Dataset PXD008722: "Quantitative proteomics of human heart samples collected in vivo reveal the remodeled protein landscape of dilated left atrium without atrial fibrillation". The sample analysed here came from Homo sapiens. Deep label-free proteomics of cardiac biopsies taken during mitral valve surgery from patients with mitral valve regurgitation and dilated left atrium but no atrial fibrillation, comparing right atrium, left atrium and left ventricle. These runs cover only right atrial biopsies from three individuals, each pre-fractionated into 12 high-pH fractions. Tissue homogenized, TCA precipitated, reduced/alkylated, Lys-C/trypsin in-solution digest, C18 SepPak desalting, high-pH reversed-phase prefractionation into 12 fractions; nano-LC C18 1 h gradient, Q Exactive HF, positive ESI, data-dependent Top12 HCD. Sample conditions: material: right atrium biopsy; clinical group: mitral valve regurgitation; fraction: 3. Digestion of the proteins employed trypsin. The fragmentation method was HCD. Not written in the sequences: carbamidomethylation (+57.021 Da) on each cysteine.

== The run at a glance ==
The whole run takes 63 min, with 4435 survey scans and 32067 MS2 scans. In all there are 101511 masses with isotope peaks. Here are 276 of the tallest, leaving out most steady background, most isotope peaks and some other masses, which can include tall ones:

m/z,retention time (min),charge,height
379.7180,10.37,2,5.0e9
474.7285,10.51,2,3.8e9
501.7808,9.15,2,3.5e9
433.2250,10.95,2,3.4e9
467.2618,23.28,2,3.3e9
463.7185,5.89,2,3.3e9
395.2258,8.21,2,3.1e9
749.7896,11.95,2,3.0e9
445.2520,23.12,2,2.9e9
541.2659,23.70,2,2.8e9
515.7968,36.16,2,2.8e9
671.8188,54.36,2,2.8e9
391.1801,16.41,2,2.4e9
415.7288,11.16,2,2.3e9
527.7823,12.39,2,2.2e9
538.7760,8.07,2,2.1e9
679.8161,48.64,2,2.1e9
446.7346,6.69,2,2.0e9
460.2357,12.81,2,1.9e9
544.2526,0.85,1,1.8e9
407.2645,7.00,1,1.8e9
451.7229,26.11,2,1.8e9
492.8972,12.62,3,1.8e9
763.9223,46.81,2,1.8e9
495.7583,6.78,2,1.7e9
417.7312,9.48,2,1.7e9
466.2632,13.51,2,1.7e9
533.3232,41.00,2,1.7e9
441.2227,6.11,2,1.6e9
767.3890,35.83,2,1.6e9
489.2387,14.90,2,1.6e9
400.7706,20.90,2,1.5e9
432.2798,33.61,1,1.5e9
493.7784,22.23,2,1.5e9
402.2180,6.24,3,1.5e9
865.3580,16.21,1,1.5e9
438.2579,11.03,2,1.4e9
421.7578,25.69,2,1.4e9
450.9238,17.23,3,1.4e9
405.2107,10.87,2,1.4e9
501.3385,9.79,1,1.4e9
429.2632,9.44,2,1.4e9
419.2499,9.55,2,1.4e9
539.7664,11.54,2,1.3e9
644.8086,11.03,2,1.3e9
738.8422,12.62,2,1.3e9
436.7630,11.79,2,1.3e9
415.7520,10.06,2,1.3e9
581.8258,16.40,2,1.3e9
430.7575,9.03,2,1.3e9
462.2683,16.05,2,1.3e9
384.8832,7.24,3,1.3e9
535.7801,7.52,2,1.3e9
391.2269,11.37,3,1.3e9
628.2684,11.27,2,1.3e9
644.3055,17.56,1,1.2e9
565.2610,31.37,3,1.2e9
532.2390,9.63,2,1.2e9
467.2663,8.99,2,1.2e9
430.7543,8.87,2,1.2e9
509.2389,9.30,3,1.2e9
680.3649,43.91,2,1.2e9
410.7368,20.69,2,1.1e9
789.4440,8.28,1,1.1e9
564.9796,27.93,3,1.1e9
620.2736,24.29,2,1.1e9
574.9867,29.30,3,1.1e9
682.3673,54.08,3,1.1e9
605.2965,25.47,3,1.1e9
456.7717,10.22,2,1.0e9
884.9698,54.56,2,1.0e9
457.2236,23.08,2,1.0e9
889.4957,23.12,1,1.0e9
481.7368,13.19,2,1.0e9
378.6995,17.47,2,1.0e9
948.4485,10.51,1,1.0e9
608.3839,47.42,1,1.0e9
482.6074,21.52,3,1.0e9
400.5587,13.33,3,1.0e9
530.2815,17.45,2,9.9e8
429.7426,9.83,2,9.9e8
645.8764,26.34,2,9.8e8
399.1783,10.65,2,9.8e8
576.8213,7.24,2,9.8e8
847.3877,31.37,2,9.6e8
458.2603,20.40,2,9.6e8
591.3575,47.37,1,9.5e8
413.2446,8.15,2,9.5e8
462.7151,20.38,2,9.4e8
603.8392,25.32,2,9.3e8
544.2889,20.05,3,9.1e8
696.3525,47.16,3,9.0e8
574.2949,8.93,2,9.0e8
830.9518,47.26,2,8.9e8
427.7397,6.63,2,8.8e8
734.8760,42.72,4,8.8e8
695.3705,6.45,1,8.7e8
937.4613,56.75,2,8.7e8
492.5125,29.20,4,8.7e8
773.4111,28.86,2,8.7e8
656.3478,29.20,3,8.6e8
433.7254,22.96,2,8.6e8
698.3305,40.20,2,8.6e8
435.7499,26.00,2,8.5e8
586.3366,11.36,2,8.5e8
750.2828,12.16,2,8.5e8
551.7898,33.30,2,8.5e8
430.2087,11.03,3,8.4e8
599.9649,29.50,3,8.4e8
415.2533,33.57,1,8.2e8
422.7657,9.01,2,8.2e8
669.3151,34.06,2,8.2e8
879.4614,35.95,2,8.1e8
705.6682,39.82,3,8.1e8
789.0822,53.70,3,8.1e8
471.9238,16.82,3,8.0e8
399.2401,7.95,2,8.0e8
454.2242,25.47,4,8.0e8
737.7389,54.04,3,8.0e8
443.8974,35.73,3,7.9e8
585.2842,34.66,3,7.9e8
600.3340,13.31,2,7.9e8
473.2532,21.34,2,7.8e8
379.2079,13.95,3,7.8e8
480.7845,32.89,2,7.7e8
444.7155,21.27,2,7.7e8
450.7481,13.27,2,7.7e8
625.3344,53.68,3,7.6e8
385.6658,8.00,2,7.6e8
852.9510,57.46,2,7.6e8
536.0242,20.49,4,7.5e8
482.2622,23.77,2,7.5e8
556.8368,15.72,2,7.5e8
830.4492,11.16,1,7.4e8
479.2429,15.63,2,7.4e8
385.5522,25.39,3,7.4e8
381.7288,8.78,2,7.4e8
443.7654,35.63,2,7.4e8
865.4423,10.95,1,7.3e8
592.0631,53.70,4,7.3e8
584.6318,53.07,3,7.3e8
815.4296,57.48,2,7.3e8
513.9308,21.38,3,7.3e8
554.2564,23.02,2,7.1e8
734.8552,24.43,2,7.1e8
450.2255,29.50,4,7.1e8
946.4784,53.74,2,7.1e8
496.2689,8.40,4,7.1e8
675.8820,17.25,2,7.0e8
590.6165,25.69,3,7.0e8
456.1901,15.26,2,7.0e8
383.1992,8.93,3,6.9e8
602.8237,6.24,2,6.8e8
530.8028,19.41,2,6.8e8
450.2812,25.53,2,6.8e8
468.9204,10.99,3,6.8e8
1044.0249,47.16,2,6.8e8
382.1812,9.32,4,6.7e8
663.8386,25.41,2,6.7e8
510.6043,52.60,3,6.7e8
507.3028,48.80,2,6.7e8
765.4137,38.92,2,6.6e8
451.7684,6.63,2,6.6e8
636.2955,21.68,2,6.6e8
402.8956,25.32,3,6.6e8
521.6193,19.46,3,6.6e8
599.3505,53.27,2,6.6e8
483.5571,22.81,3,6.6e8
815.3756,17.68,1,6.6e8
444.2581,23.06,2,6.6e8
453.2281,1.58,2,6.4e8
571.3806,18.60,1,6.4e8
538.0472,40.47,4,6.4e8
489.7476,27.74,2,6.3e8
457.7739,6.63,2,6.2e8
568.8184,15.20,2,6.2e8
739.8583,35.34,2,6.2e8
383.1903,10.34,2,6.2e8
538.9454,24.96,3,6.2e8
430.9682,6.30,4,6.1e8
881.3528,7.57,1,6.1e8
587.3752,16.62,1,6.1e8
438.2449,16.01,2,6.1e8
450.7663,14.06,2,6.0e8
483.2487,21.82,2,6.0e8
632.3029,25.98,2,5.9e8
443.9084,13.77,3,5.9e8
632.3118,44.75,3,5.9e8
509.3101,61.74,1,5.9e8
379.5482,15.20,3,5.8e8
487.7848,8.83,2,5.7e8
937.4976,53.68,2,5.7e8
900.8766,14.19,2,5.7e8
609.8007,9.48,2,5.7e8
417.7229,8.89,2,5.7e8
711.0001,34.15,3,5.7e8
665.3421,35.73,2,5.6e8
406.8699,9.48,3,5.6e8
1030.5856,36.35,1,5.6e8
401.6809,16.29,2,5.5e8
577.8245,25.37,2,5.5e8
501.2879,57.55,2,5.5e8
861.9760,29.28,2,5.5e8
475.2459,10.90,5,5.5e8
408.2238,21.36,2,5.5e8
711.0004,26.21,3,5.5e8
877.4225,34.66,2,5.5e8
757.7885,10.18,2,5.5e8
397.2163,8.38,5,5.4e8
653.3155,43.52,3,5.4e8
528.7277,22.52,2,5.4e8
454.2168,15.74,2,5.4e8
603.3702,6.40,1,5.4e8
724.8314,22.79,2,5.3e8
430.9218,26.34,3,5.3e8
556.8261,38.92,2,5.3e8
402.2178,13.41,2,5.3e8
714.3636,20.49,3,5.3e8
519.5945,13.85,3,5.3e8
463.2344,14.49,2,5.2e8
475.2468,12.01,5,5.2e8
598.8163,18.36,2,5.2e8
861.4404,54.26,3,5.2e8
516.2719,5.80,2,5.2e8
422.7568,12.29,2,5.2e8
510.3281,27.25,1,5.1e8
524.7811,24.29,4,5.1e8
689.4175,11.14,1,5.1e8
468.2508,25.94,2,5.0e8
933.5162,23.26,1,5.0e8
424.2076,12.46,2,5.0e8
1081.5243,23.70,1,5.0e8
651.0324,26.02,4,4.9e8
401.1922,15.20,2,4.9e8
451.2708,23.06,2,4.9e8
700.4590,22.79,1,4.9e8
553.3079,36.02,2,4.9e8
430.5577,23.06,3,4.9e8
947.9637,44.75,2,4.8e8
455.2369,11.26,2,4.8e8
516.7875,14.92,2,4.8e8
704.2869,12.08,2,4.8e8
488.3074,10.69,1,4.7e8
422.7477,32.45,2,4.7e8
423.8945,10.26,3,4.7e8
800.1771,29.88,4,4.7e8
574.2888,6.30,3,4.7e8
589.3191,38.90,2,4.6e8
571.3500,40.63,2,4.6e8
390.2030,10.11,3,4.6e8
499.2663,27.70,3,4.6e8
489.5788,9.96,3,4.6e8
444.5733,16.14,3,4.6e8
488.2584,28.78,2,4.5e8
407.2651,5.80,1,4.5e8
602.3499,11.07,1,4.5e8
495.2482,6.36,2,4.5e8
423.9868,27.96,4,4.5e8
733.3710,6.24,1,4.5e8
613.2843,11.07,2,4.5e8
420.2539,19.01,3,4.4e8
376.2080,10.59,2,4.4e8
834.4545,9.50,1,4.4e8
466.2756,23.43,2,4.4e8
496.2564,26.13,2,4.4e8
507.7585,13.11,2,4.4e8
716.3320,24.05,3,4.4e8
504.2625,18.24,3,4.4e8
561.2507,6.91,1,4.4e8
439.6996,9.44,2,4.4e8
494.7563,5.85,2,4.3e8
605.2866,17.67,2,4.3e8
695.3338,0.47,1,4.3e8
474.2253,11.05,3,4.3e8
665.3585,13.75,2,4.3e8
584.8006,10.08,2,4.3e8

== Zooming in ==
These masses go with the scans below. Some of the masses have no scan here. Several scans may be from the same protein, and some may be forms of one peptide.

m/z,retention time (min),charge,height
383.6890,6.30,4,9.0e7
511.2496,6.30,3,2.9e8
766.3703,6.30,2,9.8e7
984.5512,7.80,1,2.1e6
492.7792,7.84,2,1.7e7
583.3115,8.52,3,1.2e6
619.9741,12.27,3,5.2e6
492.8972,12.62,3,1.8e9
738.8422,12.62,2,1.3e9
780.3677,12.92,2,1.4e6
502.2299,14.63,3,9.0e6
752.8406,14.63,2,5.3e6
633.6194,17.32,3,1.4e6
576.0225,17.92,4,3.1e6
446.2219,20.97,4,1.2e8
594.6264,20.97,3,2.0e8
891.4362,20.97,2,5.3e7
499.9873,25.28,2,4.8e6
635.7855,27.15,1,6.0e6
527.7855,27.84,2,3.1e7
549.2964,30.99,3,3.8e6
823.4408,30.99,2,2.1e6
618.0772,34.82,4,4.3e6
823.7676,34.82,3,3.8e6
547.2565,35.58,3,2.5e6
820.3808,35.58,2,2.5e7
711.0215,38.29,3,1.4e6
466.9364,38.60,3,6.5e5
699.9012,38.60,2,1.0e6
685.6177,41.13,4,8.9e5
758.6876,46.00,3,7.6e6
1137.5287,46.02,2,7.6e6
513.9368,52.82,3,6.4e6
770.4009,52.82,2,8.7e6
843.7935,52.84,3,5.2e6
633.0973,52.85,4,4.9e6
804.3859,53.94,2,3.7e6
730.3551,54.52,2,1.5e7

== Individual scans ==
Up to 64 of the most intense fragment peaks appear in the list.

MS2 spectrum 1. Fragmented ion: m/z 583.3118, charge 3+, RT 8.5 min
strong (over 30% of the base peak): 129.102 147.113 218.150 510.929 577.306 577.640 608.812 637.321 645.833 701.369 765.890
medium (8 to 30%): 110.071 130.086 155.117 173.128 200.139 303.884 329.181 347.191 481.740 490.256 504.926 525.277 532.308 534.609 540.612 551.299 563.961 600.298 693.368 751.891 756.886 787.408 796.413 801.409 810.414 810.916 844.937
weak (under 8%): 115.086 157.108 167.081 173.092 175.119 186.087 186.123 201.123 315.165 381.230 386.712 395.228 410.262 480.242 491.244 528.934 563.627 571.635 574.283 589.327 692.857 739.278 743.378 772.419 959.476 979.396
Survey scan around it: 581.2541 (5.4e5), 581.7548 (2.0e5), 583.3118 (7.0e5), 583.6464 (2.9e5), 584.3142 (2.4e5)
Ions assigned: 147.11 [y1], 218.15 [y2], 347.19 [y3], 532.31 [y5], 959.48 [y9], 480.24 [y9(2+)], 796.41 [y15(2+)], 410.26 [b3], 395.23 [b7(2+)], 551.30 [b10(2+)], 608.81 [b11(2+)], 637.32 [b12(2+)], 701.37 [b13(2+)], 765.89 [b14(2+)], 801.41 [b15(2+)], 129.10 [y1-18], 130.09 [y1-17], 200.14 [y2-18], 201.12 [y2-17], 329.18 [y3-18], 315.17 [y6-18(2+)], 787.41 [y15-18(2+)], 772.42 [b7-17], 386.71 [b7-17(2+)], 600.30 [b11-17(2+)], 692.86 [b13-17(2+)], 756.89 [b14-18(2+)], 577.31 [precursor-18(3+)], 577.64 [precursor-17(3+)], 186.09 [internal NA], 186.12 [internal GK]
Candidates, best first:
1. RPRPPNAPSQDGKEAK - almost certain, 99%
Protein: Y-box-binding protein 3 (YBX3, P16989)

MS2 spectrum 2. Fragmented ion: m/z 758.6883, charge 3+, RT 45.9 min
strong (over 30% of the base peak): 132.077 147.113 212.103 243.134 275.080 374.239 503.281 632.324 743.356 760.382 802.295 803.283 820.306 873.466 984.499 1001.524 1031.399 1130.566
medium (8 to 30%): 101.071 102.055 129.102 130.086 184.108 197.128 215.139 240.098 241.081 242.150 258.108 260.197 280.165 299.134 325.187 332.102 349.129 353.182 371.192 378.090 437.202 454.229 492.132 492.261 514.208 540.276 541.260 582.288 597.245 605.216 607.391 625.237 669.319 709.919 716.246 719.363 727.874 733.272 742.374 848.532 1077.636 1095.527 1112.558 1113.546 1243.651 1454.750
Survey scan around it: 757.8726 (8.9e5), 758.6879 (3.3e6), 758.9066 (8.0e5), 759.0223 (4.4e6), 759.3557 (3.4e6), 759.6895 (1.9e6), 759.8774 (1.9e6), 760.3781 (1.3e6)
Ions assigned: 147.11 [y1], 260.20 [y2], 374.24 [y3], 503.28 [y4], 632.32 [y5], 760.38 [y6], 873.47 [y7], 1001.52 [y8], 1130.57 [y9], 1243.65 [y10], 1454.75 [y12], 727.87 [y12(2+)], 275.08 [b2], 332.10 [b3], 492.13 [b4], 605.22 [b5], 733.27 [b7], 820.31 [b8], 1031.40 [b10], 129.10 [y1-18], 130.09 [y1-17], 742.37 [y6-18], 743.36 [y6-17], 984.50 [y8-17], 492.26 [y8-18(2+)], 1112.56 [y9-18], 1113.55 [y9-17], 719.36 [y12-17(2+)], 716.25 [b7-17], 802.30 [b8-18], 803.28 [b8-17], 184.11 [internal PN-28], 212.10 [internal PN], 215.14 [internal LE-28], 240.10 [internal EQ-18], 242.15 [internal QL], 243.13 [internal LE], 258.11 [internal EQ], 299.13 [internal SPN], 325.19 [internal PNL], 353.18 [internal LEQ-18], 371.19 [internal LEQ], 378.09 [internal CGC], 454.23 [internal PNLE], 582.29 [internal PNLEQ], 101.07 [imm Q], 102.06 [imm E]
Candidates, best first:
1. NCGCLGASPNLEQLQEENLK - almost certain, 99%
Protein: Arginine--tRNA ligase, cytoplasmic (RARS1, P54136)

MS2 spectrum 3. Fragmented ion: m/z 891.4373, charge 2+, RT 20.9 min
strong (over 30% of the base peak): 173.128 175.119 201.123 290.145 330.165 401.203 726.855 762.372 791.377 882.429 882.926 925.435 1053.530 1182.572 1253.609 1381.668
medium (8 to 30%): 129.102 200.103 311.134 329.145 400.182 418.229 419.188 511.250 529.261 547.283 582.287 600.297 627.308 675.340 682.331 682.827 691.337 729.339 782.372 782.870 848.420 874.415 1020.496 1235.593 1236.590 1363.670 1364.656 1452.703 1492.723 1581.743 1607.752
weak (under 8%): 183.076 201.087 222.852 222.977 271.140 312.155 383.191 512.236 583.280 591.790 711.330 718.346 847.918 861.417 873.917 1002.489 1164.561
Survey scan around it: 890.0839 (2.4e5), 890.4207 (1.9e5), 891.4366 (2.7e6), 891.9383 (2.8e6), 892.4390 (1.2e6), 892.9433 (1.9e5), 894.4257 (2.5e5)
Ions assigned: 175.12 [y1], 290.15 [y2], 419.19 [y3], 547.28 [y4], 675.34 [y5], 762.37 [y6], 925.44 [y7], 1053.53 [y8], 1182.57 [y9], 591.79 [y9(2+)], 1253.61 [y10], 627.31 [y10(2+)], 1381.67 [y11], 691.34 [y11(2+)], 1452.70 [y12], 726.86 [y12(2+)], 1581.74 [y13], 791.38 [y13(2+)], 847.92 [y14(2+)], 201.12 [b2], 330.17 [b3], 401.20 [b4], 529.26 [b5], 600.30 [b6], 729.34 [b7], 1020.50 [b9], 1235.59 [b11], 1363.67 [b12], 1492.72 [b13], 1607.75 [b14], 1164.56 [y9-18], 1236.59 [y10-17], 682.33 [y11-18(2+)], 682.83 [y11-17(2+)], 718.35 [y12-17(2+)], 782.37 [y13-18(2+)], 782.87 [y13-17(2+)], 312.16 [b3-18], 383.19 [b4-18], 511.25 [b5-18], 512.24 [b5-17], 582.29 [b6-18], 711.33 [b7-18], 1002.49 [b9-18], 173.13 [a2], 882.43 [precursor-18(2+)], 882.93 [precursor-17(2+)], 183.08 [internal EA-18], 200.10 [internal AQ], 201.09 [internal EA], 271.14 [internal AQA], 311.13 [internal EAQ-18], 329.15 [internal EAQ], 400.18 [internal EAQA], 848.42 [y14(2+) iso1]
Candidates, best first:
1. SLEAQAEKYSQKEDR - almost certain, 99%
Protein: Tropomyosin alpha-1 chain (TPM1, P09493)

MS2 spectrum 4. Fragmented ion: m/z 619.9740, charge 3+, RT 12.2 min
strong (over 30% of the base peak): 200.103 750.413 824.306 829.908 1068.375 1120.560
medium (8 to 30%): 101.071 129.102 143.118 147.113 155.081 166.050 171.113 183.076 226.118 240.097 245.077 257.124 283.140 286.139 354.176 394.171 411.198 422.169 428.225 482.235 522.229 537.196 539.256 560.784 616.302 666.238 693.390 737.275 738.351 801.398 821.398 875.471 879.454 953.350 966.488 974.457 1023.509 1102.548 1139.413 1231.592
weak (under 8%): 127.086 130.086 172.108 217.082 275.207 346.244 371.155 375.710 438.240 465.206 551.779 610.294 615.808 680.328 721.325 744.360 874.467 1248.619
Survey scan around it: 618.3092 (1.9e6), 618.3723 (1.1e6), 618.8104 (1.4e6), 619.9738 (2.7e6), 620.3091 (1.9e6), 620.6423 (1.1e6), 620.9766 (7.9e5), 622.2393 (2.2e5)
Ions assigned: 147.11 [y1], 275.21 [y2], 346.24 [y3], 693.39 [y6], 750.41 [y7], 375.71 [y7(2+)], 879.45 [y8], 966.49 [y9], 1023.51 [y10], 1120.56 [y11], 560.78 [y11(2+)], 1248.62 [y12], 801.40 [y15(2+)], 829.91 [y16(2+)], 200.10 [b2], 257.12 [b3], 354.18 [b4], 482.24 [b5], 610.29 [b6], 738.35 [b7], 129.10 [y1-18], 130.09 [y1-17], 1102.55 [y11-18], 551.78 [y11-18(2+)], 1231.59 [y12-17], 615.81 [y12-18(2+)], 616.30 [y12-17(2+)], 680.33 [y13-17(2+)], 744.36 [y14-17(2+)], 821.40 [y16-17(2+)], 183.08 [b2-17], 240.10 [b3-17], 465.21 [b5-17], 721.33 [b7-17], 172.11 [a2], 127.09 [internal GP-28], 155.08 [internal GP], 217.08 [internal SE], 226.12 [internal PQ], 283.14 [internal QGP], 371.16 [internal PGSE], 411.20 [internal QGPQ], 101.07 [imm Q]
Candidates, best first:
1. AQGPQQQPGSEGPSYAKK - almost certain, 99%
Protein: Mitochondrial import inner membrane translocase subunit TIM50 (TIMM50, Q3ZCQ8)

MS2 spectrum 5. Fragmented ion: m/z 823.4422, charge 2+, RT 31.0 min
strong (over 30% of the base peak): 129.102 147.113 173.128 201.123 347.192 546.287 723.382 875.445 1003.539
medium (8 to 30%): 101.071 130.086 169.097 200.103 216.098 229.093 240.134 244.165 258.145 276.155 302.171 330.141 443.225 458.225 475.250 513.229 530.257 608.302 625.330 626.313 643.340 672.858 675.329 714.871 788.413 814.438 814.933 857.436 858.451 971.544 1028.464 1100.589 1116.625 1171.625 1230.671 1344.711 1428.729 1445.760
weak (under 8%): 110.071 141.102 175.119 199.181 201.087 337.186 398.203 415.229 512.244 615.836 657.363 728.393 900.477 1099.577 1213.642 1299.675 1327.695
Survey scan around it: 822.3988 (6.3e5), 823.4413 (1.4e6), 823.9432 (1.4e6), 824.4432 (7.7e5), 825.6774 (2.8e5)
Ions assigned: 147.11 [y1], 276.16 [y2], 347.19 [y3], 475.25 [y4], 546.29 [y5], 675.33 [y6], 788.41 [y7], 875.45 [y8], 1003.54 [y9], 1116.63 [y10], 1230.67 [y11], 615.84 [y11(2+)], 1344.71 [y12], 672.86 [y12(2+)], 1445.76 [y13], 723.38 [y13(2+)], 201.12 [b2], 302.17 [b3], 530.26 [b5], 643.34 [b6], 971.54 [b9], 1100.59 [b10], 1171.63 [b11], 129.10 [y1-18], 130.09 [y1-17], 258.15 [y2-18], 458.23 [y4-17], 857.44 [y8-18], 1213.64 [y11-17], 1428.73 [y13-17], 714.87 [y13-17(2+)], 398.20 [b4-18], 512.24 [b5-18], 513.23 [b5-17], 625.33 [b6-18], 626.31 [b6-17], 173.13 [a2], 814.44 [precursor-18(2+)], 814.93 [precursor-17(2+)], 200.10 [internal AQ], 201.09 [internal EA], 216.10 [internal TN], 229.09 [internal NN], 330.14 [internal TNN], 443.23 [internal TNNL], 101.07 [imm Q]
Candidates, best first:
1. TVTNNLKSLEAQAEK - almost certain, 99%
Protein: Tropomyosin alpha-1 chain (TPM1, P09493)

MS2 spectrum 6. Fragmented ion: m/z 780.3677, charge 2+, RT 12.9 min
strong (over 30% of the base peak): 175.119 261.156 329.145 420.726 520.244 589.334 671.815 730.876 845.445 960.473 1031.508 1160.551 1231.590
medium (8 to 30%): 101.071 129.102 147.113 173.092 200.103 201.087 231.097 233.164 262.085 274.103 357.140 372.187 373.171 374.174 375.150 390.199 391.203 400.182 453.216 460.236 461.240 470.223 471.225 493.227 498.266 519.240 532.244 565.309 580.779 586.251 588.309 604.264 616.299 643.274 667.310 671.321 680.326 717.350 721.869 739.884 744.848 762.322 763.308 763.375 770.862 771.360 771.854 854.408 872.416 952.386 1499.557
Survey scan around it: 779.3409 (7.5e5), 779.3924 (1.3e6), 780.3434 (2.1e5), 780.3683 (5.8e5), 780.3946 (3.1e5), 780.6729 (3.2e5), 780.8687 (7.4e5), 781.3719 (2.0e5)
Ions assigned: 175.12 [y1], 717.35 [y6], 845.45 [y7], 960.47 [y8], 1031.51 [y9], 1160.55 [y10], 580.78 [y10(2+)], 1231.59 [y11], 616.30 [y11(2+)], 680.33 [y12(2+)], 744.85 [y13(2+)], 201.09 [b2], 329.15 [b3], 400.18 [b4], 671.32 [y12-18(2+)], 671.82 [y12-17(2+)], 173.09 [a2], 372.19 [a4], 771.36 [precursor-18(2+)], 771.85 [precursor-17(2+)], 101.07 [imm Q]
Candidates, best first:
1. AEQAEADKK(fo)AAEDR - more likely than not, 80%
Protein: Tropomyosin alpha-1 chain (TPM1, P09493), if the peptide is right

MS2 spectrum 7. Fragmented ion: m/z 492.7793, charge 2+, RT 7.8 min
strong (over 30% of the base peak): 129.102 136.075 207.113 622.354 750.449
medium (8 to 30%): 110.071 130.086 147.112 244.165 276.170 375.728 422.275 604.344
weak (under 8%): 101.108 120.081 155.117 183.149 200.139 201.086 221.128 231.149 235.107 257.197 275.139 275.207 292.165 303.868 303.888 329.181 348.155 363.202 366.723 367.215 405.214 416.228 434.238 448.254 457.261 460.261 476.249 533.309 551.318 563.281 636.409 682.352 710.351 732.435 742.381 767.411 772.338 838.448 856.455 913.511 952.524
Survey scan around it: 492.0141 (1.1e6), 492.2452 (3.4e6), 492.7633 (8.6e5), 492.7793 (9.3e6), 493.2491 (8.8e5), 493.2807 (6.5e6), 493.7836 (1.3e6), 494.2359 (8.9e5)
Ions assigned: 147.11 [y1], 275.21 [y2], 422.28 [y3], 551.32 [y4], 622.35 [y5], 750.45 [y6], 375.73 [y6(2+)], 913.51 [y7], 457.26 [y7(2+)], 235.11 [b2], 363.20 [b3], 434.24 [b4], 563.28 [b5], 710.35 [b6], 838.45 [b7], 129.10 [y1-18], 130.09 [y1-17], 257.20 [y2-18], 533.31 [y4-18], 604.34 [y5-18], 732.44 [y6-18], 366.72 [y6-18(2+)], 367.22 [y6-17(2+)], 448.25 [y7-18(2+)], 416.23 [b4-18], 207.11 [a2], 682.35 [a6], 200.14 [internal KA], 201.09 [internal AE], 276.17 [internal FK], 292.17 [internal YK], 329.18 [internal KAE], 348.16 [internal AEF], 405.21 [internal EFK], 476.25 [internal KAEF], 101.11 [imm K], 120.08 [imm F], 136.08 [imm Y]
Candidates, best first:
1. AYKAEFKK - almost certain, 99%
Protein: Annexin A11 (ANXA11, P50995)

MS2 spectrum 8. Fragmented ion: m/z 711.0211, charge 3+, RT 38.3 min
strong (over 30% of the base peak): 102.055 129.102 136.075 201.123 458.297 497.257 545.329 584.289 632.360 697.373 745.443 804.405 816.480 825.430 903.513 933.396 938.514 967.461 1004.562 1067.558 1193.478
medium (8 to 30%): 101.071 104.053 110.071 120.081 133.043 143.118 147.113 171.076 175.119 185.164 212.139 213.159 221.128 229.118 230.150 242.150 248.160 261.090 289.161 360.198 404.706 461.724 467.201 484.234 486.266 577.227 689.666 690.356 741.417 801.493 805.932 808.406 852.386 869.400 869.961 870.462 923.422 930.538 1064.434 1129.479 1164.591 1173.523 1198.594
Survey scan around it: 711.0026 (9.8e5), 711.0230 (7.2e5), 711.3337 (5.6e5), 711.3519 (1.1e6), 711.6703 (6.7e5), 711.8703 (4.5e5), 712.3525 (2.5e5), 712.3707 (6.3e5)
Ions assigned: 147.11 [y1], 248.16 [y2], 458.30 [y4], 545.33 [y5], 632.36 [y6], 745.44 [y7], 816.48 [y8], 903.51 [y9], 1004.56 [y10], 1164.59 [y11], 230.15 [b2], 486.27 [b4], 690.36 [b6], 804.41 [b7], 967.46 [b8], 484.23 [b8(2+)], 129.10 [y1-18], 212.14 [b2-18], 101.07 [imm Q], 120.08 [imm F], 133.04 [imm C(cam)], 136.08 [imm Y]
Candidates, best first:
1. SK(me)QQGFNYCTSAISSPLTK - highly likely, 85%
Protein: A-kinase anchor protein 13 (AKAP13, Q12802)

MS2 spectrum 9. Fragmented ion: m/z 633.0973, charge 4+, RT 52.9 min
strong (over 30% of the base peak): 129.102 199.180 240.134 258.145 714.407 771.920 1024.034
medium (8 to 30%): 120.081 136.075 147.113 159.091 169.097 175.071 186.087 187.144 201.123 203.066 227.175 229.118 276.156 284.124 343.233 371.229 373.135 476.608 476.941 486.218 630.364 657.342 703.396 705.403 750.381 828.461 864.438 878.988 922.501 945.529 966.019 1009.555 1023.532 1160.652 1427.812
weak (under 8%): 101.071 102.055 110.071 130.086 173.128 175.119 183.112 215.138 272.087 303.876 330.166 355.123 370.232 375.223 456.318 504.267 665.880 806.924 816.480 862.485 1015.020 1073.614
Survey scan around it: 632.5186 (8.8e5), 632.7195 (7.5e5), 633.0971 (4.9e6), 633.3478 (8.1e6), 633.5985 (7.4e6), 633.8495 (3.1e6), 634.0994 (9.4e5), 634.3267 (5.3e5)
Ions assigned: 147.11 [y1], 276.16 [y2], 375.22 [y3], 504.27 [y4], 703.40 [y6], 816.48 [y7], 945.53 [y8], 1073.61 [y9], 1160.65 [y10], 630.36 [y11(2+)], 665.88 [y12(2+)], 1427.81 [y13], 714.41 [y13(2+)], 476.61 [y13(3+)], 771.92 [y14(2+)], 828.46 [y15(2+)], 878.99 [y16(2+)], 922.50 [y17(2+)], 966.02 [y18(2+)], 1023.53 [y19(2+)], 258.15 [b3], 371.23 [b4], 129.10 [y1-18], 130.09 [y1-17], 705.40 [y13-18(2+)], 1015.02 [y19-17(2+)], 240.13 [b3-18], 343.23 [a4], 169.10 [internal PA], 173.13 [internal SL-28], 175.07 [internal SS], 183.11 [internal SL-18], 187.14 [internal TI-28], 199.18 [internal LL-28], 201.12 [internal SL], 203.07 [internal DS], 215.14 [internal TI], 227.18 [internal LL], 229.12 [internal ID], 284.12 [internal DPA], 330.17 [internal TID], 102.06 [imm E], 476.94 [y13(3+) iso1], 1024.03 [y19(2+) iso1]
Candidates, best first:
1. GSLLIDSSTIDPAVSKELAKEVEK - almost certain, 99%
Protein: 3-hydroxyisobutyrate dehydrogenase, mitochondrial (HIBADH, P31937)

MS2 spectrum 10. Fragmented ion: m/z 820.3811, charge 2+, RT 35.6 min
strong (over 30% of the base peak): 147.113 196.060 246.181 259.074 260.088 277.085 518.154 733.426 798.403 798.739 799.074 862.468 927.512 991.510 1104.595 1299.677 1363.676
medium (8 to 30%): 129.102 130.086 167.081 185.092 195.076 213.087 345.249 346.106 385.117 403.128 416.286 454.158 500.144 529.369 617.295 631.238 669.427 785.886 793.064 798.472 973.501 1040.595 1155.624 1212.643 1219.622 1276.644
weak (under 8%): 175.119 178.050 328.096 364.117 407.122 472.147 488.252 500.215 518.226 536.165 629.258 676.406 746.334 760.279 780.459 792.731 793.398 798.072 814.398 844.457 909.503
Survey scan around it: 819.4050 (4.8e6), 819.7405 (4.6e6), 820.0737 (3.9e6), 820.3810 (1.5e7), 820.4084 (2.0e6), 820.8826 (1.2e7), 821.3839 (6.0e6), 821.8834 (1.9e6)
Ions assigned: 147.11 [y1], 246.18 [y2], 345.25 [y3], 416.29 [y4], 529.37 [y5], 676.41 [y6], 733.43 [y7], 862.47 [y8], 991.51 [y9], 1104.60 [y10], 1219.62 [y11], 1276.64 [y12], 1363.68 [y13], 277.09 [b2], 364.12 [b3], 536.17 [b5], 129.10 [y1-18], 130.09 [y1-17], 669.43 [y7-64], 798.47 [y8-64], 844.46 [y8-18], 927.51 [y9-64], 973.50 [y9-18], 1040.60 [y10-64], 1155.62 [y11-64], 1212.64 [y12-64], 1299.68 [y13-64], 213.09 [b2-64], 259.07 [b2-18], 346.11 [b3-18], 403.13 [b4-18], 518.15 [b5-18], 631.24 [b6-18], 760.28 [b7-18], 260.09 [internal SGD], 407.12 [internal M(ox)SGD]
Candidates, best first:
1. EM(ox)SGDLEEGM(ox)LAVVK - almost certain, 99%
Protein: Annexin A11 (ANXA11, P50995)

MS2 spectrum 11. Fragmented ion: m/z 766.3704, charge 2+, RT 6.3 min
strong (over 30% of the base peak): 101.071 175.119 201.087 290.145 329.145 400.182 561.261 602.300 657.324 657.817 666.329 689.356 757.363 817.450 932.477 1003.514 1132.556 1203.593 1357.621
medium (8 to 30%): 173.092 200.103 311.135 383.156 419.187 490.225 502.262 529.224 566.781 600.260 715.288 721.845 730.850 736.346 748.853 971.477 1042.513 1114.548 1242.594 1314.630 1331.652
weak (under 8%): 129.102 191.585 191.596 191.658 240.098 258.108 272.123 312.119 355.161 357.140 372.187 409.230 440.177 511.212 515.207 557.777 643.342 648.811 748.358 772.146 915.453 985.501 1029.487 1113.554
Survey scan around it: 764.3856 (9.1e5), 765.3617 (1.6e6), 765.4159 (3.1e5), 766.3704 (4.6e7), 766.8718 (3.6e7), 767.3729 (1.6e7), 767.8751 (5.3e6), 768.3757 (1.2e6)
Ions assigned: 175.12 [y1], 290.15 [y2], 419.19 [y3], 490.23 [y4], 561.26 [y5], 689.36 [y6], 817.45 [y7], 409.23 [y7(2+)], 932.48 [y8], 1003.51 [y9], 502.26 [y9(2+)], 1132.56 [y10], 566.78 [y10(2+)], 1203.59 [y11], 602.30 [y11(2+)], 1331.65 [y12], 666.33 [y12(2+)], 730.85 [y13(2+)], 201.09 [b2], 329.15 [b3], 400.18 [b4], 529.22 [b5], 600.26 [b6], 715.29 [b7], 971.48 [b9], 1042.51 [b10], 1113.55 [b11], 1242.59 [b12], 1357.62 [b13], 915.45 [y8-17], 985.50 [y9-18], 1114.55 [y10-18], 557.78 [y10-18(2+)], 1314.63 [y12-17], 657.32 [y12-18(2+)], 657.82 [y12-17(2+)], 721.85 [y13-18(2+)], 311.14 [b3-18], 312.12 [b3-17], 383.16 [b4-17], 511.21 [b5-18], 173.09 [a2], 372.19 [a4], 757.36 [precursor-18(2+)], 200.10 [internal QA], 240.10 [internal EQ-18], 258.11 [internal EQ], 272.12 [internal AEA], 101.07 [imm Q]
Candidates, best first:
1. AEQAEADKKAAEDR - almost certain, 99%
Protein: Tropomyosin alpha-1 chain (TPM1, P09493)

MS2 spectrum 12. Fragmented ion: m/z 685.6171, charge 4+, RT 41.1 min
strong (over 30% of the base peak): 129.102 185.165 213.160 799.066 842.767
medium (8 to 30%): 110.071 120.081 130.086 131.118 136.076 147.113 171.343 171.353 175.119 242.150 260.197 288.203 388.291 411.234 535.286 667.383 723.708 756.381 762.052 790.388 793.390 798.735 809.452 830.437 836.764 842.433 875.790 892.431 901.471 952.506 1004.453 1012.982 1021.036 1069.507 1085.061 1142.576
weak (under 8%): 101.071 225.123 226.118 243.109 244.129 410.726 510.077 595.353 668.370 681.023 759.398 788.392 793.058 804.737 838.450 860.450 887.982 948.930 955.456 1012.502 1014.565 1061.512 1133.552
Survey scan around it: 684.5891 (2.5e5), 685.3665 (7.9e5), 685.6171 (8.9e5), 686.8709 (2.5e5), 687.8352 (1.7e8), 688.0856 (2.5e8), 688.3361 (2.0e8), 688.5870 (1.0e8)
Ions assigned: 147.11 [y1], 260.20 [y2], 388.29 [y3], 838.45 [y13(2+)], 887.98 [y14(2+)], 952.51 [y15(2+)], 1021.04 [y16(2+)], 681.02 [y16(3+)], 1085.06 [y18(2+)], 723.71 [y18(3+)], 1142.58 [y19(2+)], 762.05 [y19(3+)], 804.74 [y20(3+)], 842.43 [y21(3+)], 213.16 [b2], 129.10 [y1-18], 130.09 [y1-17], 185.17 [a2], 242.15 [internal LQ], 244.13 [internal DK], 101.07 [imm Q], 110.07 [imm H], 120.08 [imm F], 136.08 [imm Y], 842.77 [y21(3+) iso1]
Candidates, best first:
1. IVLQN(deam)GAHEVFNHREVNYIDKIK isolated at M+2 - highly likely, 90%
Protein: Quinone oxidoreductase (CRYZ, Q08257)

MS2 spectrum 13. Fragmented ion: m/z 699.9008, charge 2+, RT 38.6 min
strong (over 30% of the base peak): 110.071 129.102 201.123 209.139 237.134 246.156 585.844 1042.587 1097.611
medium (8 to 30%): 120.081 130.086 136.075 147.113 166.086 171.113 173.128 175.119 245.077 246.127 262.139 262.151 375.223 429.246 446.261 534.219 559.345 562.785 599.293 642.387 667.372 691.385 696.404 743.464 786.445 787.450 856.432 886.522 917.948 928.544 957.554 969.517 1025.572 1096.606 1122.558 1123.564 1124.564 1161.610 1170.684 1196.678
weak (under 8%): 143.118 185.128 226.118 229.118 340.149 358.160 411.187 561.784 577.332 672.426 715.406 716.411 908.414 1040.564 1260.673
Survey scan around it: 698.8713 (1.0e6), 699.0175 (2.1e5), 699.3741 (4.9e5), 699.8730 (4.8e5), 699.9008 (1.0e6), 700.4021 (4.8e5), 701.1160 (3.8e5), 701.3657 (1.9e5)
Ions assigned: 147.11 [y1], 262.14 [y2], 375.22 [y3], 446.26 [y4], 559.35 [y5], 672.43 [y6], 743.46 [y7], 928.54 [y9], 1042.59 [y10], 1170.68 [y11], 585.84 [y11(2+)], 642.39 [y12(2+)], 229.12 [b2], 129.10 [y1-18], 130.09 [y1-17], 577.33 [y11-17(2+)], 201.12 [a2], 691.39 [precursor-17(2+)]
Candidates, best first:
1. DIKNGQALLALDK - almost certain, 99%
Protein: Actin-binding LIM protein 1 (ABLIM1, O14639)
Looks chimeric with: EDLALCPGLGPQK/2 at m/z 699.36, with 245.08 [b2], 358.16 [b3], 429.25 [y4], 696.40 [y7], 856.43 [y8], 969.52 [y9]

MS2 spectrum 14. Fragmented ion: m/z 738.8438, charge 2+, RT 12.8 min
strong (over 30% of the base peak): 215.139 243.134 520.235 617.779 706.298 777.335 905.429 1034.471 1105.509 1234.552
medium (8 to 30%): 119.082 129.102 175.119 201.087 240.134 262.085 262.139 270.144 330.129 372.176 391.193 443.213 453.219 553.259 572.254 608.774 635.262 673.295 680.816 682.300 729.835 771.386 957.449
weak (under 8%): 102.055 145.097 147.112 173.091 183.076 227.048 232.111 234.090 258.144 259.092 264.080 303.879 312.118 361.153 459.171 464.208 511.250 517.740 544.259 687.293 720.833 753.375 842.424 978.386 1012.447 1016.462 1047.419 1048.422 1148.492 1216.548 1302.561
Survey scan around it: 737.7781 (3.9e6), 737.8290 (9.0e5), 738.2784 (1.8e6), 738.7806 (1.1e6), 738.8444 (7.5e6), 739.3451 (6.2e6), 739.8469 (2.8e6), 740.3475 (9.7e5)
Ions assigned: 175.12 [y1], 391.19 [y3], 520.24 [y4], 635.26 [y5], 706.30 [y6], 777.34 [y7], 905.43 [y8], 453.22 [y8(2+)], 1034.47 [y9], 517.74 [y9(2+)], 1105.51 [y10], 553.26 [y10(2+)], 1234.55 [y11], 617.78 [y11(2+)], 682.30 [y12(2+)], 243.13 [b2], 372.18 [b3], 443.21 [b4], 572.25 [b5], 771.39 [b7], 842.42 [b8], 957.45 [b9], 1302.56 [b12], 1016.46 [y9-18], 1216.55 [y11-18], 608.77 [y11-18(2+)], 673.30 [y12-18(2+)], 753.38 [b7-18], 215.14 [a2], 544.26 [a5], 729.84 [precursor-18(2+)], 173.09 [internal EA-28], 183.08 [internal EA-18], 201.09 [internal EA], 240.13 [internal EK-18], 258.14 [internal EK], 259.09 [internal EE], 312.12 [internal EEA-18], 330.13 [internal EEA], 459.17 [internal EEAE], 102.06 [imm E]
Candidates, best first:
1. LEEAEKAADESER - almost certain, 99%
Protein: Tropomyosin alpha-1 chain (TPM1, P09493) (or a close relative)

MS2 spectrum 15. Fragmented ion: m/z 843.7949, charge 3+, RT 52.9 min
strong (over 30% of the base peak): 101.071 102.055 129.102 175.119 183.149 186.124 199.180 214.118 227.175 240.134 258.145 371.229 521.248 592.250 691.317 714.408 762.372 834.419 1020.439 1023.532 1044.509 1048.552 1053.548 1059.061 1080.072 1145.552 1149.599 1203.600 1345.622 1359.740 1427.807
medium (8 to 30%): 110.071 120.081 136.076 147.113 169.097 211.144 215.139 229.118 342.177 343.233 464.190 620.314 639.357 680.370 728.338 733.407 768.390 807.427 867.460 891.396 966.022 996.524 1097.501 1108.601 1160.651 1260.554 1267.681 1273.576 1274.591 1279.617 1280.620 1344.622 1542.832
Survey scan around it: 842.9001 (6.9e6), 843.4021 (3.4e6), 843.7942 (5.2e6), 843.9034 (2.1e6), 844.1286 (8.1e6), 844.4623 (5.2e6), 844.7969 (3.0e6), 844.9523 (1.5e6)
Same neutral mass as scan 9, at another charge and at about the same time. The peaks in common include scan 9's b3, b4, y1, y10, y13, y13(2+), y18(2+) and y19(2+).
Ions assigned: 147.11 [y1], 1160.65 [y10], 1427.81 [y13], 714.41 [y13(2+)], 1542.83 [y14], 966.02 [y18(2+)], 1023.53 [y19(2+)], 1080.07 [y20(2+)], 258.15 [b3], 371.23 [b4], 129.10 [y1-18], 240.13 [b3-18], 343.23 [a4], 102.06 [imm E]
Candidates, best first:
1. GSLLIDSSTIDPAVSKELAKEVEK - highly likely, 90%
Protein: 3-hydroxyisobutyrate dehydrogenase, mitochondrial (HIBADH, P31937)

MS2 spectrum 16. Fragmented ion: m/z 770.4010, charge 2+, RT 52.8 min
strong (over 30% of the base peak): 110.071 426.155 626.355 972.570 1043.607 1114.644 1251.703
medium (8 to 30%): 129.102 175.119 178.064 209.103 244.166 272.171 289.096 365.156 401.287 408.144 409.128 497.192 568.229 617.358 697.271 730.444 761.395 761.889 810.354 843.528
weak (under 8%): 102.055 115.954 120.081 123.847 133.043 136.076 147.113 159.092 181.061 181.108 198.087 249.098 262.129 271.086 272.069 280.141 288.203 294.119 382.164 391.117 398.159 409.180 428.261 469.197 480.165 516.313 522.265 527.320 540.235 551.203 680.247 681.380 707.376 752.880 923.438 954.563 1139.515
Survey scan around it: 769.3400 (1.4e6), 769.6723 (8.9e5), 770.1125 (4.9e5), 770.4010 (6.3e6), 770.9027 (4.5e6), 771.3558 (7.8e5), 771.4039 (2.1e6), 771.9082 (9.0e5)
Ions assigned: 175.12 [y1], 288.20 [y2], 401.29 [y3], 516.31 [y4], 617.36 [y5], 730.44 [y6], 843.53 [y7], 972.57 [y8], 1043.61 [y9], 1114.64 [y10], 1251.70 [y11], 626.36 [y11(2+)], 289.10 [b2], 426.16 [b3], 497.19 [b4], 568.23 [b5], 697.27 [b6], 810.35 [b7], 923.44 [b8], 1139.52 [b10], 954.56 [y8-18], 681.38 [y12-18(2+)], 271.09 [b2-18], 272.07 [b2-17], 408.14 [b3-18], 409.13 [b3-17], 480.17 [b4-17], 551.20 [b5-17], 680.25 [b6-17], 133.04 [a1], 398.16 [a3], 469.20 [a4], 540.24 [a5], 761.40 [precursor-18(2+)], 761.89 [precursor-17(2+)], 181.11 [internal HA-28], 209.10 [internal HA], 280.14 [internal HAA], 409.18 [internal HAAE], 102.06 [imm E], 110.07 [imm H]
Candidates, best first:
1. CQHAAEIITDLLR - almost certain, 99%
Protein: Far upstream element-binding protein 1 (FUBP1, Q96AE4)

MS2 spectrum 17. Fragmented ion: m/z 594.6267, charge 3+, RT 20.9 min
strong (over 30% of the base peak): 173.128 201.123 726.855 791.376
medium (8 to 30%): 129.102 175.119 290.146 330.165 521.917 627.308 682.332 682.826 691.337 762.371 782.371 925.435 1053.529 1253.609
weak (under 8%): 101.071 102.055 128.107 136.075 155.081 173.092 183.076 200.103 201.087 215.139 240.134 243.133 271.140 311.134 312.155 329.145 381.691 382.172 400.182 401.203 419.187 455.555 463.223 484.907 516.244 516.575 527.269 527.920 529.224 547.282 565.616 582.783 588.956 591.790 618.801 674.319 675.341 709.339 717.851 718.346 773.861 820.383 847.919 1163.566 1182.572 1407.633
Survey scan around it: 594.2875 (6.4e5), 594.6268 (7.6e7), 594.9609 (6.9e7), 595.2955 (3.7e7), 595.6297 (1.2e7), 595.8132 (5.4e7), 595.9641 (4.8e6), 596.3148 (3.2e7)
Same neutral mass as scan 3, at another charge and at about the same time. Shared peaks include that scan's y9, y9(2+), y10, y10(2+), y11(2+), y12(2+), y13(2+) and y14(2+).
Ions assigned: 175.12 [y1], 290.15 [y2], 419.19 [y3], 547.28 [y4], 675.34 [y5], 762.37 [y6], 381.69 [y6(2+)], 925.44 [y7], 463.22 [y7(2+)], 1053.53 [y8], 527.27 [y8(2+)], 1182.57 [y9], 591.79 [y9(2+)], 1253.61 [y10], 627.31 [y10(2+)], 691.34 [y11(2+)], 726.86 [y12(2+)], 484.91 [y12(3+)], 791.38 [y13(2+)], 527.92 [y13(3+)], 847.92 [y14(2+)], 565.62 [y14(3+)], 201.12 [b2], 330.17 [b3], 401.20 [b4], 582.78 [y9-18(2+)], 618.80 [y10-17(2+)], 682.33 [y11-18(2+)], 682.83 [y11-17(2+)], 717.85 [y12-18(2+)], 718.35 [y12-17(2+)], 782.37 [y13-18(2+)], 312.16 [b3-18], 173.13 [a2], 588.96 [precursor-17(3+)], 173.09 [internal EA-28], 183.08 [internal EA-18], 200.10 [internal AQ], 201.09 [internal EA], 215.14 [internal LE-28], 243.13 [internal LE], 271.14 [internal AQA], 311.13 [internal EAQ-18], 329.15 [internal EAQ], 400.18 [internal EAQA], 101.07 [imm Q], 102.06 [imm E], 136.08 [imm Y]
Candidates, best first:
1. SLEAQAEKYSQKEDR - almost certain, 99%
Protein: Tropomyosin alpha-1 chain (TPM1, P09493)

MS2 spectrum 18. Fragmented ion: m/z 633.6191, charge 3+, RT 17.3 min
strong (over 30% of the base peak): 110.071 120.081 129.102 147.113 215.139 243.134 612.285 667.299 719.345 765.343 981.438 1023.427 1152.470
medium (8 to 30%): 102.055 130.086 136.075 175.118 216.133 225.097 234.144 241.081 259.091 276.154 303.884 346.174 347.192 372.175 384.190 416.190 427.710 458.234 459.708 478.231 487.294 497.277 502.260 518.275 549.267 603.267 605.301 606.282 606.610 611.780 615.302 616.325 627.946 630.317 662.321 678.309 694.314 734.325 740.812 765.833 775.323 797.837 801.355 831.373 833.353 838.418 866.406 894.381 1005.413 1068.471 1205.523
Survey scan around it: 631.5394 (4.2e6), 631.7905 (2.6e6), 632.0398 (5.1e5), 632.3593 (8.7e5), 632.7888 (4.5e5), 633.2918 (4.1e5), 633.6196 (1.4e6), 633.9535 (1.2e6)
Ions assigned: 147.11 [y1], 234.14 [y2], 694.31 [y6], 831.37 [y7], 416.19 [y7(2+)], 459.71 [y8(2+)], 458.23 [b4], 605.30 [b5], 662.32 [b6], 719.35 [b7], 866.41 [b8], 981.44 [b9], 1068.47 [b10], 1205.52 [b11], 603.27 [b11(2+)], 667.30 [b12(2+)], 740.81 [b13(2+)], 797.84 [b14(2+)], 833.35 [b15(2+)], 129.10 [y1-18], 130.09 [y1-17], 216.13 [y2-18], 502.26 [y5-64], 630.32 [y6-64], 384.19 [y7-64(2+)], 427.71 [y8-64(2+)], 838.42 [a8], 612.29 [precursor-64(3+)], 627.95 [precursor-17(3+)], 102.06 [imm E], 110.07 [imm H], 120.08 [imm F]
Candidates, best first:
1. RAETFGGFDSHQM(ox)NASK - almost certain, 99%
Protein: A-kinase anchor protein 13 (AKAP13, Q12802)

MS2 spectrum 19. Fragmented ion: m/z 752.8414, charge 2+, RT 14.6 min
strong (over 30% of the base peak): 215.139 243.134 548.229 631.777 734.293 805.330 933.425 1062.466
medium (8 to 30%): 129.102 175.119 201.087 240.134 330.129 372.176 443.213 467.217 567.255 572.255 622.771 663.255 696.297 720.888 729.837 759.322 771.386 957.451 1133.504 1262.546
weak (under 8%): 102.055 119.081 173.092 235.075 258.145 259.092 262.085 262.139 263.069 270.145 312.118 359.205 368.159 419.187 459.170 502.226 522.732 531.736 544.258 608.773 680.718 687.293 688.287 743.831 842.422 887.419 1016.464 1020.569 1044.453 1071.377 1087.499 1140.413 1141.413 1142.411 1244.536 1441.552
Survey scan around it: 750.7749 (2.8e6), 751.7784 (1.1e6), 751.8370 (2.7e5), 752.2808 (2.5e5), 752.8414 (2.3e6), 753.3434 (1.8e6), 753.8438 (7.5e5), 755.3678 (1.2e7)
Compared with scan 14, the neutral mass is about 28.00 Da heavier. Recurring here: that scan's b2, b3, b4, b5, b7, b8, b9 and y1. Shifted by that mass: scan 14's y3 to 419.19, y4 to 548.23, y5 to 663.26, y6 to 734.29, y7 to 805.33.
Ions assigned: 175.12 [y1], 419.19 [y3], 548.23 [y4], 663.26 [y5], 734.29 [y6], 805.33 [y7], 933.43 [y8], 467.22 [y8(2+)], 1062.47 [y9], 531.74 [y9(2+)], 1133.50 [y10], 567.26 [y10(2+)], 1262.55 [y11], 631.78 [y11(2+)], 696.30 [y12(2+)], 243.13 [b2], 372.18 [b3], 443.21 [b4], 572.26 [b5], 771.39 [b7], 842.42 [b8], 957.45 [b9], 1044.45 [y9-18], 522.73 [y9-18(2+)], 1244.54 [y11-18], 622.77 [y11-18(2+)], 687.29 [y12-18(2+)], 215.14 [a2], 544.26 [a5], 743.83 [precursor-18(2+)], 173.09 [internal EA-28], 201.09 [internal EA], 240.13 [internal EK-18], 258.15 [internal EK], 259.09 [internal EE], 312.12 [internal EEA-18], 330.13 [internal EEA], 459.17 [internal EEAE], 102.06 [imm E]
Candidates, best first:
1. LEEAEKAADES(fo)ER - highly likely, 90%
Protein: Tropomyosin alpha-1 chain (TPM1, P09493) (or a close relative)

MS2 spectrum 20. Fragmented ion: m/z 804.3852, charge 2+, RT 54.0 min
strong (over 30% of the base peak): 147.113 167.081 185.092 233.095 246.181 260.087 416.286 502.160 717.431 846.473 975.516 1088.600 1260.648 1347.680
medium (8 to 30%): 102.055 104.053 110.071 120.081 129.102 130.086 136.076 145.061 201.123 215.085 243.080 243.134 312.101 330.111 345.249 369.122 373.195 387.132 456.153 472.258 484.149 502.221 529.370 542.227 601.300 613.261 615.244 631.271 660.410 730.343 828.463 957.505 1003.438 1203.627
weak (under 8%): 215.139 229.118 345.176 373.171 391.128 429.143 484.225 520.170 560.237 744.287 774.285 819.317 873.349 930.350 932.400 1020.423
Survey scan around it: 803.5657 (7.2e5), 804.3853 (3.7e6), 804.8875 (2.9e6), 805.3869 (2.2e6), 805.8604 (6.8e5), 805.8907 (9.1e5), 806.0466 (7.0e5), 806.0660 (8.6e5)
Against scan 10, the neutral mass is about 31.99 Da lighter. The peaks in common include scan 10's y1, y2, y3, y4 and y5.
Ions assigned: 147.11 [y1], 246.18 [y2], 345.25 [y3], 416.29 [y4], 529.37 [y5], 660.41 [y6], 717.43 [y7], 846.47 [y8], 975.52 [y9], 1088.60 [y10], 1203.63 [y11], 1260.65 [y12], 1347.68 [y13], 520.17 [b5], 129.10 [y1-18], 130.09 [y1-17], 828.46 [y8-18], 957.51 [y9-18], 243.08 [b2-18], 330.11 [b3-18], 387.13 [b4-18], 502.16 [b5-18], 615.24 [b6-18], 744.29 [b7-18], 930.35 [b9-18], 102.06 [a1], 233.10 [a2], 145.06 [internal SG], 201.12 [internal DL-28], 215.14 [internal LE-28], 229.12 [internal DL], 243.13 [internal LE], 260.09 [internal SGD], 373.17 [internal SGDL], 391.13 [internal MSGD], 104.05 [imm M]
Candidates, best first:
1. EMSGDLEEGMLAVVK - almost certain, 99%
Protein: Annexin A11 (ANXA11, P50995)

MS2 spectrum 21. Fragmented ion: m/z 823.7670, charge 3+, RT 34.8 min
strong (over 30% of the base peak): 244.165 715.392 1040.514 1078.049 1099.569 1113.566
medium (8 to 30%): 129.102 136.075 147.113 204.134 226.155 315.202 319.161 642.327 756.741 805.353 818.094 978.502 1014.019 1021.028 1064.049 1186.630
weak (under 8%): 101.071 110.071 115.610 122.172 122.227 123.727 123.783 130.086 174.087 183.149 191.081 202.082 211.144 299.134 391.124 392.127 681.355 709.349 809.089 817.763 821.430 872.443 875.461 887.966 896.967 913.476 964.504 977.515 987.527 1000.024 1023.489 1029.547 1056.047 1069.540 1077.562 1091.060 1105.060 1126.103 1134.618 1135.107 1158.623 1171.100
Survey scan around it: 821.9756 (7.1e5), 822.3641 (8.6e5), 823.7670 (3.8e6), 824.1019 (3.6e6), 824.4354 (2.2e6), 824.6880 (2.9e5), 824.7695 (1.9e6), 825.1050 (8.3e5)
Ions assigned: 147.11 [y1], 244.17 [y2], 315.20 [y3], 875.46 [y8], 715.39 [y13(2+)], 821.43 [y15(2+)], 1029.55 [y18(2+)], 1134.62 [y20(2+)], 756.74 [y20(3+)], 202.08 [b2], 299.13 [b3], 1040.51 [b9], 642.33 [b11(2+)], 896.97 [b16(2+)], 978.50 [b17(2+)], 1014.02 [b18(2+)], 1078.05 [b19(2+)], 1113.57 [b20(2+)], 129.10 [y1-18], 130.09 [y1-17], 226.16 [y2-18], 1021.03 [y18-17(2+)], 1077.56 [y19-17(2+)], 1126.10 [y20-17(2+)], 1023.49 [b9-17], 887.97 [b16-18(2+)], 1069.54 [b19-17(2+)], 1105.06 [b20-17(2+)], 174.09 [a2], 817.76 [precursor-18(3+)], 818.09 [precursor-17(3+)], 183.15 [internal PL-28], 211.14 [internal PL], 101.07 [imm Q], 136.08 [imm Y]
Candidates, best first:
1. NSPLPYRPDSRPLTPTYAQAPK - almost certain, 99%
Protein: Actin-binding LIM protein 1 (ABLIM1, O14639)

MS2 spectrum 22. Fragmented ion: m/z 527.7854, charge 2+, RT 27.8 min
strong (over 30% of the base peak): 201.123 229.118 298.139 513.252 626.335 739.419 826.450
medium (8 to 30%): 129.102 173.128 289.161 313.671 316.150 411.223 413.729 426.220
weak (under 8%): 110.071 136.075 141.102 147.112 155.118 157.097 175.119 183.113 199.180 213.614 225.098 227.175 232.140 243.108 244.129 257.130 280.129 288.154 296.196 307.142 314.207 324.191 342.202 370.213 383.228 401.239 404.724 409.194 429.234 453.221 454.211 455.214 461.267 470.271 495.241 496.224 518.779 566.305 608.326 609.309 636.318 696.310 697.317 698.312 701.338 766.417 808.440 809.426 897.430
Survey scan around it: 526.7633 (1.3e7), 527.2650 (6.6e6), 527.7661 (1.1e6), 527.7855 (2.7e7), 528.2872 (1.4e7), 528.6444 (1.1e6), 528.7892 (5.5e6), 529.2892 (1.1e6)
Ions assigned: 175.12 [y1], 232.14 [y2], 289.16 [y3], 426.22 [y4], 513.25 [y5], 257.13 [y5(2+)], 626.34 [y6], 313.67 [y6(2+)], 739.42 [y7], 370.21 [y7(2+)], 826.45 [y8], 413.73 [y8(2+)], 470.27 [y9(2+)], 229.12 [b2], 316.15 [b3], 429.23 [b4], 409.19 [y4-17], 495.24 [y5-18], 496.22 [y5-17], 608.33 [y6-18], 609.31 [y6-17], 808.44 [y8-18], 809.43 [y8-17], 404.72 [y8-18(2+)], 461.27 [y9-18(2+)], 298.14 [b3-18], 411.22 [b4-18], 201.12 [a2], 288.15 [a3], 401.24 [a4], 518.78 [precursor-18(2+)], 199.18 [internal LL-28], 225.10 [internal SH], 227.18 [internal LL], 296.20 [internal LSL-18], 314.21 [internal LSL], 110.07 [imm H]
Candidates, best first:
1. DLSLLSHGGR - almost certain, 99%
Protein: Quinone oxidoreductase (CRYZ, Q08257)

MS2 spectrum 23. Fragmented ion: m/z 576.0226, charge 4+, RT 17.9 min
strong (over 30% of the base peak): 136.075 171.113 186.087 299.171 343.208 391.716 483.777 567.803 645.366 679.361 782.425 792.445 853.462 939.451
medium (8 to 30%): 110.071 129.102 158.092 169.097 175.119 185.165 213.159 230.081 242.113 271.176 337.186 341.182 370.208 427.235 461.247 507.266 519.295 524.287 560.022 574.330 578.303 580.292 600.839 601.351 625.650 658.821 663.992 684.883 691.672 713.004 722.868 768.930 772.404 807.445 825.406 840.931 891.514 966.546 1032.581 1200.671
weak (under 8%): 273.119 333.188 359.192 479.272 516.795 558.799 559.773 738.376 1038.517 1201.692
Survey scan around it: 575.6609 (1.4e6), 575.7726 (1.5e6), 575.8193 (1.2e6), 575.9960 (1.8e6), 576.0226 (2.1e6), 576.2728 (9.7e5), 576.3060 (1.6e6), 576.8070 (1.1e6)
Ions assigned: 175.12 [y1], 343.21 [y3], 658.82 [y11(2+)], 722.87 [y12(2+)], 772.40 [y13(2+)], 840.93 [y14(2+)], 625.65 [y16(3+)], 663.99 [y17(3+)], 713.00 [y18(3+)], 158.09 [y1-17], 559.77 [precursor-64(4+)], 110.07 [imm H], 136.08 [imm Y], 560.02 [precursor-64(4+) iso1]
Candidates, best first:
1. YM(ox)DGHHVKDISCLNRDPAR isolated at M+1 - highly likely, 90%
2. YMDGH(ox)HVKDISCLNRDPAR isolated at M+1 - less likely, 5%
Protein: Mitochondrial import inner membrane translocase subunit TIM50 (TIMM50, Q3ZCQ8)

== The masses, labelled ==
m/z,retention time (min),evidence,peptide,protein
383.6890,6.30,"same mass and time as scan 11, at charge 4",AEQAEADKKAAEDR,TPM1
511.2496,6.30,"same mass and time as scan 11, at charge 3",AEQAEADKKAAEDR,TPM1
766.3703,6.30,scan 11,AEQAEADKKAAEDR,TPM1
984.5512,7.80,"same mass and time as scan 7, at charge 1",AYKAEFKK,ANXA11
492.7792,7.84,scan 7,AYKAEFKK,ANXA11
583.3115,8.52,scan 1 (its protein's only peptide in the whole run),RPRPPNAPSQDGKEAK,YBX3 (rests on one peptide)
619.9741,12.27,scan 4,AQGPQQQPGSEGPSYAKK,TIMM50
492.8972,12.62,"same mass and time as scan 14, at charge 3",LEEAEKAADESER,TPM1 (or a close relative)
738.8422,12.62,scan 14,LEEAEKAADESER,TPM1 (or a close relative)
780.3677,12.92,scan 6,AEQAEADKK(fo)AAEDR (uncertain),"TPM1, if the peptide is right"
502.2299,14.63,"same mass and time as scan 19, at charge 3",LEEAEKAADES(fo)ER,TPM1 (or a close relative)
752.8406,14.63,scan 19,LEEAEKAADES(fo)ER,TPM1 (or a close relative)
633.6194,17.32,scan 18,RAETFGGFDSHQM(ox)NASK,AKAP13
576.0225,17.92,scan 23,YM(ox)DGHHVKDISCLNRDPAR isolated at M+1 (site uncertain),TIMM50
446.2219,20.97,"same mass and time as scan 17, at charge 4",SLEAQAEKYSQKEDR,TPM1
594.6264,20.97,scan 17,SLEAQAEKYSQKEDR,TPM1
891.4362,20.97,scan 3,SLEAQAEKYSQKEDR,TPM1
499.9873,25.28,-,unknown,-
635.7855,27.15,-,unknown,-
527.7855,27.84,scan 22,DLSLLSHGGR,CRYZ
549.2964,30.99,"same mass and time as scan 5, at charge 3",TVTNNLKSLEAQAEK,TPM1
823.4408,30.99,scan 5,TVTNNLKSLEAQAEK,TPM1
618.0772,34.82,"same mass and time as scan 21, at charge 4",NSPLPYRPDSRPLTPTYAQAPK,ABLIM1
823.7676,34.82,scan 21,NSPLPYRPDSRPLTPTYAQAPK,ABLIM1
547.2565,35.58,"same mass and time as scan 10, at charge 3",EM(ox)SGDLEEGM(ox)LAVVK,ANXA11
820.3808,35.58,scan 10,EM(ox)SGDLEEGM(ox)LAVVK,ANXA11
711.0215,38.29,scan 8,SK(me)QQGFNYCTSAISSPLTK,AKAP13
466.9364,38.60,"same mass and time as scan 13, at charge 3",DIKNGQALLALDK,ABLIM1
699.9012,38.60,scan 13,DIKNGQALLALDK,ABLIM1
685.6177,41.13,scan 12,IVLQN(deam)GAHEVFNHREVNYIDKIK isolated at M+2,CRYZ
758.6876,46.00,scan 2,NCGCLGASPNLEQLQEENLK,RARS1
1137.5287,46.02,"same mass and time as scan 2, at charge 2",NCGCLGASPNLEQLQEENLK,RARS1
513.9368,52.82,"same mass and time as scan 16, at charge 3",CQHAAEIITDLLR,FUBP1
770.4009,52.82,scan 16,CQHAAEIITDLLR,FUBP1
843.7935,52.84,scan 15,GSLLIDSSTIDPAVSKELAKEVEK,HIBADH
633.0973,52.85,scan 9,GSLLIDSSTIDPAVSKELAKEVEK,HIBADH
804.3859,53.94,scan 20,EMSGDLEEGMLAVVK,ANXA11
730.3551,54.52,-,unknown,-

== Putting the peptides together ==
- Scans 3, 5, 11, 14, 17 and 19: 4 peptides of Tropomyosin alpha-1 chain (TPM1, P09493). These scans cover residues 22-35, 113-125 and 199-220 of its 284 residues. 1 of the peptides could also come from a close relative. Scan 6 may belong here too.
- Scans 4 and 23: 2 peptides of Mitochondrial import inner membrane translocase subunit TIM50 (TIMM50, Q3ZCQ8). These scans cover residues 48-65 and 225-243 of its 353 residues.
- Scans 7, 10 and 20: 2 peptides of Annexin A11 (ANXA11, P50995). These scans cover residues 313-320 and 413-427 of its 505 residues.
- Scans 8 and 18: 2 peptides of A-kinase anchor protein 13 (AKAP13, Q12802). These scans cover residues 1669-1687 and 2464-2480 of its 2813 residues.
- Scans 12 and 22: 2 peptides of Quinone oxidoreductase (CRYZ, Q08257). These scans cover residues 188-210 and 233-242 of its 329 residues.
- Scans 13 and 21: 2 peptides of Actin-binding LIM protein 1 (ABLIM1, O14639). These scans cover residues 232-244 and 489-510 of its 778 residues.